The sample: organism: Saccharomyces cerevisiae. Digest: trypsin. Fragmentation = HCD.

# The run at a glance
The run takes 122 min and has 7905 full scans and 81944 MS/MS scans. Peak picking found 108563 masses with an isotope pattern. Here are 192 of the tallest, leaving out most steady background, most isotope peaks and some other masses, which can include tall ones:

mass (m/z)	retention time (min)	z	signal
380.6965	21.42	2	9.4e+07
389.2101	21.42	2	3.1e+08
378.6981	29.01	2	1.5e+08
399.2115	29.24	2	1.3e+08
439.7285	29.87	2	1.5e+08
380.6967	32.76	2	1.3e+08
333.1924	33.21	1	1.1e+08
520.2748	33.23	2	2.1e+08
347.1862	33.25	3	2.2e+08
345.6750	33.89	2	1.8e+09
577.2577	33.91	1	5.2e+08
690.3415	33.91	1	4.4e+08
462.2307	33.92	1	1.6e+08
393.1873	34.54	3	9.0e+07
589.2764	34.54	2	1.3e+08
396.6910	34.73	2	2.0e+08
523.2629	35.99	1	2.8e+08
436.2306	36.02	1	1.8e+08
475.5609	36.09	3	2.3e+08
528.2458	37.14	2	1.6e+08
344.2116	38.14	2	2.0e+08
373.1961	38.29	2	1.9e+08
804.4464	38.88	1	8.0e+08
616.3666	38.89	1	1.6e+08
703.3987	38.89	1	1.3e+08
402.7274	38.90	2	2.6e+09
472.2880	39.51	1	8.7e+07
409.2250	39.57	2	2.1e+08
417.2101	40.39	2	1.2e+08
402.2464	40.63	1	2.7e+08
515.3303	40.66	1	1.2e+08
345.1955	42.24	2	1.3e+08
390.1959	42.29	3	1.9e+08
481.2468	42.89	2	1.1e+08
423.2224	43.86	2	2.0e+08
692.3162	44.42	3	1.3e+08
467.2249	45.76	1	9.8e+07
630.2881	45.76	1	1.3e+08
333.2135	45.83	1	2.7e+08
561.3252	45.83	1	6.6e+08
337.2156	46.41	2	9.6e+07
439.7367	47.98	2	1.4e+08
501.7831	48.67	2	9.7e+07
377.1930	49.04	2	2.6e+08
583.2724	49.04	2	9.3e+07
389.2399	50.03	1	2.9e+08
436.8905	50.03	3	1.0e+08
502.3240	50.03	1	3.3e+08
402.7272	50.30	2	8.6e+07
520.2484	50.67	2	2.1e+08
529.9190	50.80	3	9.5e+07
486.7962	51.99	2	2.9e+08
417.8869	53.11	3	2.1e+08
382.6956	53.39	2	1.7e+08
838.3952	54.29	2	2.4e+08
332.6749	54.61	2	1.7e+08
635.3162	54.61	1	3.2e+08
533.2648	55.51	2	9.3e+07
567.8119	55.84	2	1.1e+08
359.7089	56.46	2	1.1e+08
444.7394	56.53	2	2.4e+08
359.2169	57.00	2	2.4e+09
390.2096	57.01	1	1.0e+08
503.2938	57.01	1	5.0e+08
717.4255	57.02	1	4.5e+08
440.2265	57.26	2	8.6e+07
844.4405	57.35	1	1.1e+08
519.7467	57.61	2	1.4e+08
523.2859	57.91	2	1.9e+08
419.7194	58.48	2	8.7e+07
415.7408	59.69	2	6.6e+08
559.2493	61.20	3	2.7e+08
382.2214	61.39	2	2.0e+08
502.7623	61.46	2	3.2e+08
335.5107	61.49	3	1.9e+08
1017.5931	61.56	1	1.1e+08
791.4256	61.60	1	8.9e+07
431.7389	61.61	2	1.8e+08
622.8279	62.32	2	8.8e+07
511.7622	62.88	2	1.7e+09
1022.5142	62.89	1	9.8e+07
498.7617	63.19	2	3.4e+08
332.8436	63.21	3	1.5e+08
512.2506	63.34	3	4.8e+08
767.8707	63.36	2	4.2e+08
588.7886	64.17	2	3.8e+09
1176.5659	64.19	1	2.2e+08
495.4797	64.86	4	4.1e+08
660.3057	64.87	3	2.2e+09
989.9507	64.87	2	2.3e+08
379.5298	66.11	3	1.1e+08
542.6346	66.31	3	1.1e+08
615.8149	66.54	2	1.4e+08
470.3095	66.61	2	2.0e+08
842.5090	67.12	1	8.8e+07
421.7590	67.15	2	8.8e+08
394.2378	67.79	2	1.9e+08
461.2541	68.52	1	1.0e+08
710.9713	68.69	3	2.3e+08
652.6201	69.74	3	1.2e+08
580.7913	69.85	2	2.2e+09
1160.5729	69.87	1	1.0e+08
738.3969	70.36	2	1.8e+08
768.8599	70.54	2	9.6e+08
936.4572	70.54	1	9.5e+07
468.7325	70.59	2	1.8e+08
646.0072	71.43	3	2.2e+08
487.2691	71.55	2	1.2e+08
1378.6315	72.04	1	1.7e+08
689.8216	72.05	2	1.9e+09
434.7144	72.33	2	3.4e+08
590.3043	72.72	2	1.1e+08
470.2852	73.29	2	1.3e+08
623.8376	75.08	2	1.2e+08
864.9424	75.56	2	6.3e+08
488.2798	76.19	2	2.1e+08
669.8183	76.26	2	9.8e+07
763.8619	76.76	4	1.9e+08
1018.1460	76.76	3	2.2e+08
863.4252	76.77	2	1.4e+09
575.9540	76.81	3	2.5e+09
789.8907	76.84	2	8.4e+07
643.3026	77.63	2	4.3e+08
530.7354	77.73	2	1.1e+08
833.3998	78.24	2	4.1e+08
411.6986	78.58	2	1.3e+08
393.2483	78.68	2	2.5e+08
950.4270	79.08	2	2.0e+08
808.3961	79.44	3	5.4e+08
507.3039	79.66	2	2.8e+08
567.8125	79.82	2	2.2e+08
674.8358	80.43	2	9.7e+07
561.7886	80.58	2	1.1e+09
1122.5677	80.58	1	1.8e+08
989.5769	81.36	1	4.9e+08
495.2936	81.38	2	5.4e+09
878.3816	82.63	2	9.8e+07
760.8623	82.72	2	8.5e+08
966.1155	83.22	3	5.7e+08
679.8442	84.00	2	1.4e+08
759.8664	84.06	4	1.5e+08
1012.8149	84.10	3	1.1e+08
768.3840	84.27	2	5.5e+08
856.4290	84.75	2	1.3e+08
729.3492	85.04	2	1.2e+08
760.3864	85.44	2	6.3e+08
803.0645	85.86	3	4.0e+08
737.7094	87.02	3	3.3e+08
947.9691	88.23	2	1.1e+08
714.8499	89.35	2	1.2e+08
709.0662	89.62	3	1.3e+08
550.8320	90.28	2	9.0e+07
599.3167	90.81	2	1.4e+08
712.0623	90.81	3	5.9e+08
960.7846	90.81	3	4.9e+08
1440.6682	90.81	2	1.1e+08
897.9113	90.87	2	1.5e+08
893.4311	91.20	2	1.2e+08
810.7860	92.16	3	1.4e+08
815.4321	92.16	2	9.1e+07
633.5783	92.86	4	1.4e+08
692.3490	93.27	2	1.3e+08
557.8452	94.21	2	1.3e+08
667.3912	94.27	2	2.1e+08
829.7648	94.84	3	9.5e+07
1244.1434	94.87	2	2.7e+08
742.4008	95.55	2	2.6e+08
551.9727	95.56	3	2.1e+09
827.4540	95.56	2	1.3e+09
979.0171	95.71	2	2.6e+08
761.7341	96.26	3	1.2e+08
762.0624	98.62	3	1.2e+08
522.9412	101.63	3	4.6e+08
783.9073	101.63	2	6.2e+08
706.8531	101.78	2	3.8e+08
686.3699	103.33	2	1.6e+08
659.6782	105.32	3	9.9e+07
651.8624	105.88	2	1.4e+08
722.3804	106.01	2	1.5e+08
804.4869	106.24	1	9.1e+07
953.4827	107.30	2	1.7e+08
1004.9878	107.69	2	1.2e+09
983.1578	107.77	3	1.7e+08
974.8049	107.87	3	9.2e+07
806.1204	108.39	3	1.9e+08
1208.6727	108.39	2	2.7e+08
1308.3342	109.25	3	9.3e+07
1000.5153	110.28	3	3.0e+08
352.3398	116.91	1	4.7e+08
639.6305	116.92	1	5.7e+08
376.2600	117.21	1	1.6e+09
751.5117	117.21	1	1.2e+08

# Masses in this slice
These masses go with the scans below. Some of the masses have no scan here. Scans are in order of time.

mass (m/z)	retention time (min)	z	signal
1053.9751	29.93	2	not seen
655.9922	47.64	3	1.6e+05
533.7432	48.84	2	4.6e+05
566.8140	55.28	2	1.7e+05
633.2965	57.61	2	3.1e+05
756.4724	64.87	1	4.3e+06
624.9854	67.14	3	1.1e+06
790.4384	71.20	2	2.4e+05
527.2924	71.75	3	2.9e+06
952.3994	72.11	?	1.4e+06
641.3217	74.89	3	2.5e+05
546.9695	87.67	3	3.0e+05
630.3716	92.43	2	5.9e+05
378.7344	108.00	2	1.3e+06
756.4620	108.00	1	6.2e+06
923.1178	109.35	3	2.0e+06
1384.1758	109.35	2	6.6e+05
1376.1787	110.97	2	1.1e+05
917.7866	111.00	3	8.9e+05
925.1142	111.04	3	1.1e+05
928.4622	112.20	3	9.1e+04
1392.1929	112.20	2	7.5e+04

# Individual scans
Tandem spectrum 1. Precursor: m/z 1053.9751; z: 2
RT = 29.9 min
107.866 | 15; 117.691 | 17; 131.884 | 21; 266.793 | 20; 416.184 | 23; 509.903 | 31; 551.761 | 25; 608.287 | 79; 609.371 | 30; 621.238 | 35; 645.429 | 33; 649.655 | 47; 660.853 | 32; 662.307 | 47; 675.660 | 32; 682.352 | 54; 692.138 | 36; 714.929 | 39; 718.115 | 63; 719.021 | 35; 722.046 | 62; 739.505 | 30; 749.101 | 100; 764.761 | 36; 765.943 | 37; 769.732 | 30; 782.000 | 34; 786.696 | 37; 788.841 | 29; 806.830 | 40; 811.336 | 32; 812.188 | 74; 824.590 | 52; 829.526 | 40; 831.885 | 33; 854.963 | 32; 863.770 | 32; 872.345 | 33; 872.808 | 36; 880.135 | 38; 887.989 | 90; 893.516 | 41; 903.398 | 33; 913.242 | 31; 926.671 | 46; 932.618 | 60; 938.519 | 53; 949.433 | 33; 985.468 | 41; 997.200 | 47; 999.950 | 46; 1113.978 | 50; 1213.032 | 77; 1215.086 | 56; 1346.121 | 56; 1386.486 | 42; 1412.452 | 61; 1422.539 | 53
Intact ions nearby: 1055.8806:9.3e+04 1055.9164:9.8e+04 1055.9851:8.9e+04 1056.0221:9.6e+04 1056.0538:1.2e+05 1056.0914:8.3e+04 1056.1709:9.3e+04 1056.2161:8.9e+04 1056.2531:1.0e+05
Leading candidate: none found

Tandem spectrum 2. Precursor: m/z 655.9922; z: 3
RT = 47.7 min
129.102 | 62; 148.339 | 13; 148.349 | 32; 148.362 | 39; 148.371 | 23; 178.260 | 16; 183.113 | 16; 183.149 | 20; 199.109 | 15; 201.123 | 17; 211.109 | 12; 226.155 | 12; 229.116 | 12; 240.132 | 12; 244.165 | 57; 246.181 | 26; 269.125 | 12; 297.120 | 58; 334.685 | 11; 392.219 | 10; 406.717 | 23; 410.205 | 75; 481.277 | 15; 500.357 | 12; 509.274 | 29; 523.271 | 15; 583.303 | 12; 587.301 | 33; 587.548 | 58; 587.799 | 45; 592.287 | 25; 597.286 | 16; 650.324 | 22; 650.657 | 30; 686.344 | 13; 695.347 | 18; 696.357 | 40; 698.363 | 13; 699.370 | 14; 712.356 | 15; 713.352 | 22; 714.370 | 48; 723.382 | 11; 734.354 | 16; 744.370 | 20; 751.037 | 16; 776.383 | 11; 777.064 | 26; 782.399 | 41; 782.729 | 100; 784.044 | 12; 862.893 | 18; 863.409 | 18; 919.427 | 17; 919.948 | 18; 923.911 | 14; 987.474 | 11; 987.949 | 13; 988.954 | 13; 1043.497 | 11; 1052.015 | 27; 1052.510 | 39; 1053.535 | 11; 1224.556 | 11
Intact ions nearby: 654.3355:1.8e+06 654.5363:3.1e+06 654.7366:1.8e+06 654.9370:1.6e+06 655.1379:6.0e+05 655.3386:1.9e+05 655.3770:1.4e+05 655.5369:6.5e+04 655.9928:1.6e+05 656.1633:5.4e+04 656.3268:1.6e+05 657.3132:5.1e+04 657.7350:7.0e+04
Leading candidate: KLEENKEEENSLSTTSK (prob. 0.90)
Peak identities: 129.102 y(1)-H2O | 523.271 y(5) | 597.286 b(5)-NH3 | 723.382 y(7) | 862.893 y(15)²⁺ | 919.427 y(16)²⁺ | 1224.556 y(11)

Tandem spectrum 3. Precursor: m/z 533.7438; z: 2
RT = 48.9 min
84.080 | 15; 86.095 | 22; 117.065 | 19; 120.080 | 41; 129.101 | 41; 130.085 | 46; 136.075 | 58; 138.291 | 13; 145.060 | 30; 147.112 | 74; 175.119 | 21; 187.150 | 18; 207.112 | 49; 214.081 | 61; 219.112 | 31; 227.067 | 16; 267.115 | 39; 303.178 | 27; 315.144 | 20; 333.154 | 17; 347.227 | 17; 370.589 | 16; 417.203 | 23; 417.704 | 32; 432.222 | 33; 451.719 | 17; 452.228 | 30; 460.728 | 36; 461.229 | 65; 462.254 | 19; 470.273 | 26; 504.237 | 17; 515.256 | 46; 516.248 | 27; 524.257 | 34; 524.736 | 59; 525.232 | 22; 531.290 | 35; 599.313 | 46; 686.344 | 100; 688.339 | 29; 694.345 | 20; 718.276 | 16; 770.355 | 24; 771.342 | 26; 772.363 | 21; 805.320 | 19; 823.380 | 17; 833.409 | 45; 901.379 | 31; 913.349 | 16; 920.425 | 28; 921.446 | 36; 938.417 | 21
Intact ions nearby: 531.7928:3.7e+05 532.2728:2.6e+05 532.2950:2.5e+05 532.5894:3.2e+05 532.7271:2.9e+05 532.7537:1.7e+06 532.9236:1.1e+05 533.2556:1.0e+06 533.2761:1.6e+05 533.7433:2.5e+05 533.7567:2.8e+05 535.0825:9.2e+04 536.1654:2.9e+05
Leading candidate: QDEYVEQR (prob. 0.99)
Peak identities: 136.075 immonium Y | 175.119 y(1) | 227.067 b(2)-NH3 | 303.178 y(2) | 432.222 y(3) | 524.736 parent-H2O²⁺ | 525.232 parent-NH3²⁺ | 531.290 y(4) | 694.345 y(5) | 823.380 y(6) | 920.425 y(7)-H2O | 938.417 y(7)

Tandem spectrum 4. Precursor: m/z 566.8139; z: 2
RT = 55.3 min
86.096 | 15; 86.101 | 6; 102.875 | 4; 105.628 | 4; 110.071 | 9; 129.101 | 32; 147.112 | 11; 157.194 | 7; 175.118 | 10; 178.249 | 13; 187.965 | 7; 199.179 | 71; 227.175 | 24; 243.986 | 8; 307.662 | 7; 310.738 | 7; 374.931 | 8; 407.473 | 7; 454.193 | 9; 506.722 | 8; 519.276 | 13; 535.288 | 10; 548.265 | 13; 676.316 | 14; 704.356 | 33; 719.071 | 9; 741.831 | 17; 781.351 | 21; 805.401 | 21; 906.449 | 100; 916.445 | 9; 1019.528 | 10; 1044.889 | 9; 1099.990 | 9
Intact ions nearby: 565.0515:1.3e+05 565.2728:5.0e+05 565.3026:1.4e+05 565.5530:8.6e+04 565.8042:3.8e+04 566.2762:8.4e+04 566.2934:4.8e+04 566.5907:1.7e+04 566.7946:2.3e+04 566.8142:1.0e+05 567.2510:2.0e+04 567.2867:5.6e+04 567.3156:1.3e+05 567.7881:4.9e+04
Leading candidate: IITTGQGDISK (prob. 0.98)
Peak identities: 86.096 immonium L/I | 129.101 y(1)-H2O | 147.112 y(1) | 199.179 a(2) | 227.175 b(2) | 519.276 y(5) | 704.356 y(7) | 805.401 y(8) | 906.449 y(9) | 1019.528 y(10)

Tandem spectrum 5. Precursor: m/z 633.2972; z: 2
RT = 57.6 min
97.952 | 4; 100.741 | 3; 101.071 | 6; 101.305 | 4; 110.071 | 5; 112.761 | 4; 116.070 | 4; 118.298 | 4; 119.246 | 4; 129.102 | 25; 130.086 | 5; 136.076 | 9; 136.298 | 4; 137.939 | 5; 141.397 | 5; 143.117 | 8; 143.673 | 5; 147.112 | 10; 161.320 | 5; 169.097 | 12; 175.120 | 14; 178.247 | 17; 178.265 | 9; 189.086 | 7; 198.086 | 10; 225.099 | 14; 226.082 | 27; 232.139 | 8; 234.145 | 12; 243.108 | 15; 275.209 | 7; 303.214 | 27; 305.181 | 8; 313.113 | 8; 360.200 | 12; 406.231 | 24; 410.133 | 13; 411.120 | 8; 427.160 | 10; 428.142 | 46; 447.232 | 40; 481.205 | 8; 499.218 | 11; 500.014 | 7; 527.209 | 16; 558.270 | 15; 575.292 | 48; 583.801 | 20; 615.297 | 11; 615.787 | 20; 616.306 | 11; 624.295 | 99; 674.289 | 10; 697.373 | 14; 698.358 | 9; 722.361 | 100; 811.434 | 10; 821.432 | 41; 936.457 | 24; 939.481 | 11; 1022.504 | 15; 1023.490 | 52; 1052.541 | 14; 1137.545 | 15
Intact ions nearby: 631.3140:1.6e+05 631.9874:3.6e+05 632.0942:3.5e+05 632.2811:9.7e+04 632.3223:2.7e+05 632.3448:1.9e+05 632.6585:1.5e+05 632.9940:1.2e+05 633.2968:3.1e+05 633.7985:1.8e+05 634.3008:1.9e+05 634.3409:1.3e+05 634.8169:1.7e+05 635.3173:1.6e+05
Leading candidate: QNSDVFQSQGR (prob. 0.99)
Peak identities: 101.071 a(1) | 175.120 y(1) | 225.099 b(2)-H2O | 226.082 b(2)-NH3 | 232.139 y(2) | 243.108 b(2) | 313.113 b(3)-NH3 | 360.200 y(3) | 427.160 b(4)-H2O | 428.142 b(4)-NH3 | 447.232 y(4) | 527.209 b(5)-NH3 | 558.270 y(5)-NH3 | 575.292 y(5) | 624.295 parent-H2O²⁺ | 722.361 y(6) | 821.432 y(7) | 936.457 y(8) | 1023.490 y(9)

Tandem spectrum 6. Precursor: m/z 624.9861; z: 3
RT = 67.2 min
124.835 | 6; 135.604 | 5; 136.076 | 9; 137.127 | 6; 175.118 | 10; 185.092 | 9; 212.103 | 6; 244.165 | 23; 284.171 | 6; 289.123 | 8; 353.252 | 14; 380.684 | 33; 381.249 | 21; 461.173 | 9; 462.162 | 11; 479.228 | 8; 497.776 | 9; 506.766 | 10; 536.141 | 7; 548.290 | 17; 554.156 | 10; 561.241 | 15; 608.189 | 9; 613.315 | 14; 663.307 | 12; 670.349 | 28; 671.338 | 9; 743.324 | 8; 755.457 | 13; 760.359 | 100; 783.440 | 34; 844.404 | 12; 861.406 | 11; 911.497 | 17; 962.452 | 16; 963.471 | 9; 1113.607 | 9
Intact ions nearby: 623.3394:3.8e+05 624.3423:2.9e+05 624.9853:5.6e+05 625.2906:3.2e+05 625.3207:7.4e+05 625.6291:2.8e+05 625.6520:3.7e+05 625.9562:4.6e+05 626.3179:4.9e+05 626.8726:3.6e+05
Leading candidate: LRDDLGLQTTPSQASDR (prob. 0.90)
Peak identities: 175.118 y(1) | 185.092 int(PS) | 380.684 y(7)²⁺ | 497.776 b(9)-H2O²⁺ | 506.766 b(9)²⁺ | 548.290 b(10)-H2O²⁺ | 663.307 y(6) | 670.349 b(6) | 743.324 y(7)-NH3 | 760.359 y(7) | 783.440 b(7) | 861.406 y(8) | 911.497 b(8) | 962.452 y(9) | 1113.607 b(10)

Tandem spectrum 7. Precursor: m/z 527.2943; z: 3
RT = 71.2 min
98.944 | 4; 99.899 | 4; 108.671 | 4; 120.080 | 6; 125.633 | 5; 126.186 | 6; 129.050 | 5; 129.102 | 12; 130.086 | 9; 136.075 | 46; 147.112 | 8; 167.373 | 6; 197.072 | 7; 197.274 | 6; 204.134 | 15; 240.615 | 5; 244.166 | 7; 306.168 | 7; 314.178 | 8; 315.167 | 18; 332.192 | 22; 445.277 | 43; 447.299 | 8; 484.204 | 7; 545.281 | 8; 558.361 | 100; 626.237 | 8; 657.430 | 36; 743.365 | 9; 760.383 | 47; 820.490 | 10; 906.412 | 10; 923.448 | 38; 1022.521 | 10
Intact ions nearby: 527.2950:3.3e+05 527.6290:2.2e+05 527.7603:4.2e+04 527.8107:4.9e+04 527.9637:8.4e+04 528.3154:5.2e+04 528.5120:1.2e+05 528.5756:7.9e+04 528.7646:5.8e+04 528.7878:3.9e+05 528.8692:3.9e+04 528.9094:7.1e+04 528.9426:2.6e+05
Leading candidate: KTVDTTNYVILQGK (prob. 0.99)
Peak identities: 129.102 y(1)-H2O | 130.086 y(1)-NH3 | 136.075 immonium Y | 147.112 y(1) | 204.134 y(2) | 315.167 y(3)-NH3 | 332.192 y(3) | 445.277 y(4) | 558.361 y(5) | 657.430 y(6) | 760.383 b(7) | 820.490 y(7) | 906.412 b(8)-NH3 | 923.448 b(8) | 1022.521 b(9)

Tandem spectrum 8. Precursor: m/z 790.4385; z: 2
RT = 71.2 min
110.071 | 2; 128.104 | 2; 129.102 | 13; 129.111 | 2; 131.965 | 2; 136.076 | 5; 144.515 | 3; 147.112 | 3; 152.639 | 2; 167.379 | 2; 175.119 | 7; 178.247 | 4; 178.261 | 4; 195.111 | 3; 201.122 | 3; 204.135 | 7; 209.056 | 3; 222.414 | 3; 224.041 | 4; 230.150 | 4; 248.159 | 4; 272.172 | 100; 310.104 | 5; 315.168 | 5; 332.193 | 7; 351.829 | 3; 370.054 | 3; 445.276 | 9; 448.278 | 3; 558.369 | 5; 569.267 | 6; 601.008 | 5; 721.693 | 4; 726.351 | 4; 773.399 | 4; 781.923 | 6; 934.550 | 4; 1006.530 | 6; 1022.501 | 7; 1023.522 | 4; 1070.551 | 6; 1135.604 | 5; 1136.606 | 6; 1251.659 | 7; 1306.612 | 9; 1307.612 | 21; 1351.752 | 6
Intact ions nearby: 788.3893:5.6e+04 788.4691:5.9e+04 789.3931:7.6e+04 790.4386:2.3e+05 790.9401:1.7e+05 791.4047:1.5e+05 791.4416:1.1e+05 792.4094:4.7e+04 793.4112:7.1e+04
The same neutral mass as scan 7, at another charge and at about the same time. Shared peaks include that scan's b(9), y(1), y(2), y(3), y(4) and y(5).
Leading candidate: KTVDTTNYVILQGK (prob. 0.99)
Peak identities: 129.102 y(1)-H2O | 136.076 immonium Y | 147.112 y(1) | 204.135 y(2) | 230.150 b(2) | 315.168 y(3)-NH3 | 332.193 y(3) | 445.276 y(4) | 558.369 y(5) | 781.923 parent-NH3²⁺ | 934.550 y(8) | 1022.501 b(9) | 1135.604 b(10) | 1136.606 b(10) 13C | 1251.659 y(11)

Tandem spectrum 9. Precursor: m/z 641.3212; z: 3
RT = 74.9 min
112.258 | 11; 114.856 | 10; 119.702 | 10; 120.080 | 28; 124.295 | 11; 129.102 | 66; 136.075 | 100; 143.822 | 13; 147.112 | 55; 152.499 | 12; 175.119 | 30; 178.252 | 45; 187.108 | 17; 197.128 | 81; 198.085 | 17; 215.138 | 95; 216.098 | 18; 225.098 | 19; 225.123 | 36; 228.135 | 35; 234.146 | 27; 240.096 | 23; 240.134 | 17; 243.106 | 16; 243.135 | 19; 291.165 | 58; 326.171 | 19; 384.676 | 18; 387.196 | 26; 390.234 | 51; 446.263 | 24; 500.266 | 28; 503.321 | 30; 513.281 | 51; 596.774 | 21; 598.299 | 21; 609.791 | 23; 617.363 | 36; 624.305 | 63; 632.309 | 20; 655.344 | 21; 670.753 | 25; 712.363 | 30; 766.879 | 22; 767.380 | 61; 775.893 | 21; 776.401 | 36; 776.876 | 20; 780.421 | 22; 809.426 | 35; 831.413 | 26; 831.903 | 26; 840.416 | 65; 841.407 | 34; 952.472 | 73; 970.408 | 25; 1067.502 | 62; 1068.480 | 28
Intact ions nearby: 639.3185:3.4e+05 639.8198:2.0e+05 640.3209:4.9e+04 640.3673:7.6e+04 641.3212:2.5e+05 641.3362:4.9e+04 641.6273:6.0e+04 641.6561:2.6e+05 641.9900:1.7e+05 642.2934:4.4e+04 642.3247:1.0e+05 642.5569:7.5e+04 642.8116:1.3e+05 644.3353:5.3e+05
Leading candidate: ELEQNLKDGDYNLVGSK (prob. 0.99)
Peak identities: 129.102 y(1)-H2O | 136.075 immonium Y | 147.112 y(1) | 187.108 y(4)-NH3²⁺ | 215.138 a(2) | 225.123 b(2)-H2O | 228.135 int(NL) | 234.146 y(2) | 243.106 int(QN) | 243.135 b(2) | 291.165 y(3) | 390.234 y(4) | 503.321 y(5) | 598.299 y(11)²⁺ | 617.363 y(6) | 766.879 b(13)²⁺ | 767.380 y(14)-NH3²⁺ | 775.893 y(14)²⁺ | 780.421 y(7) | 831.413 y(15)-H2O²⁺ | 831.903 y(15)-NH3²⁺ | 840.416 y(15)²⁺ | 952.472 y(9) | 1067.502 y(10)

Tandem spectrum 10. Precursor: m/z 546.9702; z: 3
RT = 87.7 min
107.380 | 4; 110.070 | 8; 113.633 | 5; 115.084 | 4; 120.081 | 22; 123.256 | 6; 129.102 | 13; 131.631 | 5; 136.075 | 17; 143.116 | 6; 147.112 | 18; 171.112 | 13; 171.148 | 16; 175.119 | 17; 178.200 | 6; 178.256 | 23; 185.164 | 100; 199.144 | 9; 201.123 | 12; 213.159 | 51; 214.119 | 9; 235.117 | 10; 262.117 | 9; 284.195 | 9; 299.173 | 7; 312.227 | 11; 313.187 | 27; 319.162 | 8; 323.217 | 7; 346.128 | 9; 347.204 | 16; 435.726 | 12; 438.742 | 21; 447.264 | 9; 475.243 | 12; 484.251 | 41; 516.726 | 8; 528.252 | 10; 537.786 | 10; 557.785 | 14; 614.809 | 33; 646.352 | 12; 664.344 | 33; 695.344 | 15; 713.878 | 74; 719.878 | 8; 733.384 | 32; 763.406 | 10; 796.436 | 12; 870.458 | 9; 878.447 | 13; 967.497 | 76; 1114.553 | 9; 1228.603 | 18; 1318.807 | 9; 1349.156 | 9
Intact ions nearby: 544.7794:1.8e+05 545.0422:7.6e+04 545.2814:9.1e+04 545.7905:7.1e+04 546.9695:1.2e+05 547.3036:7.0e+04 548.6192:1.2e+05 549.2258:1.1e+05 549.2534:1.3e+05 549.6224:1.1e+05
Leading candidate: LVVVNFPHSIADATR (prob. 0.99)
Peak identities: 110.070 immonium H | 120.081 immonium F | 171.148 int(VV-CO) | 175.119 y(1) | 185.164 a(2) | 199.144 int(VV) | 201.123 int(SI) | 213.159 b(2) | 214.119 int(VN) | 235.117 int(PH) | 262.117 int(NF) | 312.227 b(3) | 313.187 int(VVN) | 347.204 y(3) | 435.726 y(8)²⁺ | 475.243 y(9)-H2O²⁺ | 484.251 y(9)²⁺ | 557.785 y(10)²⁺ | 614.809 y(11)²⁺ | 646.352 y(6) | 664.344 y(12)²⁺ | 713.878 y(13)²⁺ | 733.384 y(7) | 763.406 y(14)²⁺ | 967.497 y(9) | 1114.553 y(10) | 1228.603 y(11)

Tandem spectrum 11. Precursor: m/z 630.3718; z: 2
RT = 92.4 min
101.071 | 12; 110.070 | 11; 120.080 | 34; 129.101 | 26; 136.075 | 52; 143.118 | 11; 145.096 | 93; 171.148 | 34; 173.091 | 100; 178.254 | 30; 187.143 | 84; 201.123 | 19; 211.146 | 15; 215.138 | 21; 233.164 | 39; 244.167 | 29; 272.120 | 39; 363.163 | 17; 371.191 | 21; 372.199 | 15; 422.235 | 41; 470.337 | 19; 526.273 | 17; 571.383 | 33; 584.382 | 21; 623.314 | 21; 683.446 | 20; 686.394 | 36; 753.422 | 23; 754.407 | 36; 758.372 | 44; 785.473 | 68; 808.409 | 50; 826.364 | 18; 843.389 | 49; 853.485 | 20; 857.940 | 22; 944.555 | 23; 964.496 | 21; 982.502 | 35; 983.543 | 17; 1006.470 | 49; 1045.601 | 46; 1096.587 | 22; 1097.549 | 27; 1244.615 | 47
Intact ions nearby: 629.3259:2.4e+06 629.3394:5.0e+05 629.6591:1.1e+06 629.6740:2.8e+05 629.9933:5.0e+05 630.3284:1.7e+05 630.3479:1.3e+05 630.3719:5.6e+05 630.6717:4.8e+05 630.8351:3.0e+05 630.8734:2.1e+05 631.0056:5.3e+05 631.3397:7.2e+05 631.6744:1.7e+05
Leading candidate: TITNFVVQIPK (prob. 0.99)
Peak identities: 101.071 immonium Q | 120.080 immonium F | 129.101 y(1)-H2O | 187.143 a(2) | 215.138 b(2) | 244.167 y(2) | 584.382 y(5) | 683.446 y(6) | 944.555 y(8) | 1045.601 y(9) | 1096.587 b(10)-NH3

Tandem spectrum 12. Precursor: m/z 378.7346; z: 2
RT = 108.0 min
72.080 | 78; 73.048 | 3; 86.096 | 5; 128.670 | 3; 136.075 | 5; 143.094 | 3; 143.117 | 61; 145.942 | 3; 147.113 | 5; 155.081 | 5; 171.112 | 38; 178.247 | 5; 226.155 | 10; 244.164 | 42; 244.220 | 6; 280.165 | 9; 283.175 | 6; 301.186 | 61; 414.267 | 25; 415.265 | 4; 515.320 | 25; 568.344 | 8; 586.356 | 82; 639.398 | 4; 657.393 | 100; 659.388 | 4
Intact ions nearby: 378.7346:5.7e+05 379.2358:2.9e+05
Leading candidate: VAATLGPK (prob. 0.99)
Peak identities: 72.080 immonium V | 86.096 immonium L/I | 143.117 a(2) | 147.113 y(1) | 155.081 int(GP) | 171.112 b(2) | 226.155 y(2)-H2O | 244.164 y(2) | 283.175 y(3)-H2O | 301.186 y(3) | 414.267 y(4) | 515.320 y(5) | 568.344 y(6)-H2O | 586.356 y(6) | 657.393 y(7)

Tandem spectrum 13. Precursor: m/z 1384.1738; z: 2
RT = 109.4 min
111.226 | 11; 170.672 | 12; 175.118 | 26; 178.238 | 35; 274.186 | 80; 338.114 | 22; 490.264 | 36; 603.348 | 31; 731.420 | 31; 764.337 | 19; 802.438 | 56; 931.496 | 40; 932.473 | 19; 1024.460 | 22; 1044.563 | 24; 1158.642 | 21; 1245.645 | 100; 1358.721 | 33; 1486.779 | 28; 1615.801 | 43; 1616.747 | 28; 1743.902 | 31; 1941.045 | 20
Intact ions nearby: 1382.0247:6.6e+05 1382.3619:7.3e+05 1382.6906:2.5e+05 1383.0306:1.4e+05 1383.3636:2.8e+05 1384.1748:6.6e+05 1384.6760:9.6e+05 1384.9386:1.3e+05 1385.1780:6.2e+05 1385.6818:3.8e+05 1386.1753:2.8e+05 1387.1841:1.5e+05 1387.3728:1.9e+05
Leading candidate: YC[+71.0371]GQLQM[+15.9949]IQEQISNLEAQITDVR (prob. 0.90)
Peak identities: 175.118 y(1) | 274.186 y(2) | 338.114 b(2) | 490.264 y(4) | 603.348 y(5) | 764.337 b(6) | 802.438 y(7) | 931.496 y(8) | 1024.460 b(8) | 1044.563 y(9) | 1245.645 y(11) | 1358.721 y(12) | 1486.779 y(13) | 1615.801 y(14) | 1743.902 y(15)

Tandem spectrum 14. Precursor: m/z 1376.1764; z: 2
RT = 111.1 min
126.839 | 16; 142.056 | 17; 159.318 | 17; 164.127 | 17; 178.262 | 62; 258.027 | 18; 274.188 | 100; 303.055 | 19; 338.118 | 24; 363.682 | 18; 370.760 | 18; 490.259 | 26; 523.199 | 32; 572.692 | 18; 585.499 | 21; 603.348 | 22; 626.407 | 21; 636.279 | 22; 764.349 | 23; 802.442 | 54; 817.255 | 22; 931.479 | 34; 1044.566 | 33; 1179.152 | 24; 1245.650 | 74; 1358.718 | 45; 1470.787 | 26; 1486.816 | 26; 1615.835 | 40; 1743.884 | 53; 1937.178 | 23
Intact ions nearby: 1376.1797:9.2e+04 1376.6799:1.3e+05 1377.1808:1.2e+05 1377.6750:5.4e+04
Relative to scan 13, this peptide measures about 15.99 Da lighter. The peaks in common include scan 13's y(5), y(7), y(8), y(9), y(11), y(12), y(14) and y(15).
Leading candidate: YC[+71.0371]GQLQMIQEQISNLEAQITDVR (prob. 0.90)
Peak identities: 274.188 y(2) | 338.118 b(2) | 490.259 y(4) | 523.199 b(4) | 603.348 y(5) | 636.279 b(5) | 764.349 b(6) | 802.442 y(7) | 931.479 y(8) | 1044.566 y(9) | 1245.650 y(11) | 1358.718 y(12) | 1615.835 y(14) | 1743.884 y(15)

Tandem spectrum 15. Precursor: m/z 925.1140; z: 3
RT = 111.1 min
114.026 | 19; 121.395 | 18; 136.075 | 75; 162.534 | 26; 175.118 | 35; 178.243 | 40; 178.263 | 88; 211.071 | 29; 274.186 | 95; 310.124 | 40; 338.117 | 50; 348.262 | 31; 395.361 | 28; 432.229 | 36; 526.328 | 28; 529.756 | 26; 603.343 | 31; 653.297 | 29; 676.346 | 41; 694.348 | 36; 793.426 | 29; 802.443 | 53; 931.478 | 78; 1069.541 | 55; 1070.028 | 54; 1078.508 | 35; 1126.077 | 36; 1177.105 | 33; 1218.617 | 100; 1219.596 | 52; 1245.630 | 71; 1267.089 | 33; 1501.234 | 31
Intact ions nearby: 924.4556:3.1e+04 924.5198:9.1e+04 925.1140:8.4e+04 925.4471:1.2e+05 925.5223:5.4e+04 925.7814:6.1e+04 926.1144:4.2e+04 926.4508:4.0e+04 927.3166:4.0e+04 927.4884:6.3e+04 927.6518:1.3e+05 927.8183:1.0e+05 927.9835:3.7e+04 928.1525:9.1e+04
Leading candidate: YC(+71.04)GQLQMIQEQISNLEAQITDVR plus a sodium ion in place of a proton (+21.982 Da), site not determined (prob. 0.40); alternatively other (prob. 0.60)
Peak identities: 136.075 immonium Y | 175.118 y(1) | 274.186 y(2) | 310.124 a(2) | 338.117 b(2) | 603.343 y(5) | 802.443 y(7) | 931.478 y(8) | 1069.541 y(18)²⁺ | 1126.077 y(19)²⁺ | 1218.617 y(21)²⁺ | 1245.630 y(11)

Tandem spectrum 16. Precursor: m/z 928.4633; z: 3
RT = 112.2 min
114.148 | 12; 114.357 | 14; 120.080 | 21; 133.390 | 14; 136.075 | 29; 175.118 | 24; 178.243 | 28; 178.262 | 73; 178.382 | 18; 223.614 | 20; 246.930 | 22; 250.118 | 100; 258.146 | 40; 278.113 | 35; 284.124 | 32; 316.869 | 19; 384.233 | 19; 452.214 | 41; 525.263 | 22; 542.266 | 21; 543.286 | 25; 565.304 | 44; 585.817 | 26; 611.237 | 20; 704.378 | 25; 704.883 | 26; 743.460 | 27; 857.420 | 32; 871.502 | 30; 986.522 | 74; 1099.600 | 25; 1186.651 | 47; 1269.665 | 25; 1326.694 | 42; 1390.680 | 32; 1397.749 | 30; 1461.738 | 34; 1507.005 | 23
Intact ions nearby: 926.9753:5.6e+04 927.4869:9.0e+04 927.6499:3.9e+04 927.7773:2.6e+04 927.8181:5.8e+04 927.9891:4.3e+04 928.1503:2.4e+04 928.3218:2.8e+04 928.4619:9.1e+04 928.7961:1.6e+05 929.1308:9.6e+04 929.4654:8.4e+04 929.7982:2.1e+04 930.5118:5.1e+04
Leading candidate: NYPDAPAIFFSVAGM(+15.99)SIDENLNLLR (prob. 0.90)
Peak identities: 120.080 immonium F | 136.075 immonium Y | 175.118 y(1) | 250.118 a(2) | 258.146 int(SVA) | 278.113 b(2) | 284.124 int(PDA) | 452.214 int(PDAPA) | 871.502 y(7) | 986.522 y(8) | 1099.600 y(9) | 1186.651 y(10) | 1326.694 y(12)-CH4SO | 1390.680 y(12) | 1461.738 y(13)

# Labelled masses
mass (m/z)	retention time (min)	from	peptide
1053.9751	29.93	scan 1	not assigned
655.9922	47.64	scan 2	KLEENKEEENSLSTTSK
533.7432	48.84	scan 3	QDEYVEQR
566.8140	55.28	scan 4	IITTGQGDISK
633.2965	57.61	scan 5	QNSDVFQSQGR
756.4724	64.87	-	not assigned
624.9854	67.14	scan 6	LRDDLGLQTTPSQASDR
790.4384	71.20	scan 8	KTVDTTNYVILQGK
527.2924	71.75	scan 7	KTVDTTNYVILQGK
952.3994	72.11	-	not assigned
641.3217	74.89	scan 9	ELEQNLKDGDYNLVGSK
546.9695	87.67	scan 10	LVVVNFPHSIADATR
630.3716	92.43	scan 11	TITNFVVQIPK
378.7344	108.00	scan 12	VAATLGPK
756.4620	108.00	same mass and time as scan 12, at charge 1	VAATLGPK
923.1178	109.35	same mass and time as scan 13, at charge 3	YC[+71.0371]GQLQM[+15.9949]IQEQISNLEAQITDVR
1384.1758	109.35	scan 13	YC[+71.0371]GQLQM[+15.9949]IQEQISNLEAQITDVR
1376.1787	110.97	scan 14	YC[+71.0371]GQLQMIQEQISNLEAQITDVR
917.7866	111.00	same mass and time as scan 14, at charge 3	YC[+71.0371]GQLQMIQEQISNLEAQITDVR
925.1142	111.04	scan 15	YC(+71.04)GQLQMIQEQISNLEAQITDVR + a sodium ion in place of a proton (+21.982 Da) (site open) (only a guess)
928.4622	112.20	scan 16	NYPDAPAIFFSVAGM(+15.99)SIDENLNLLR
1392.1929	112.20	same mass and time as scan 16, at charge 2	NYPDAPAIFFSVAGM(+15.99)SIDENLNLLR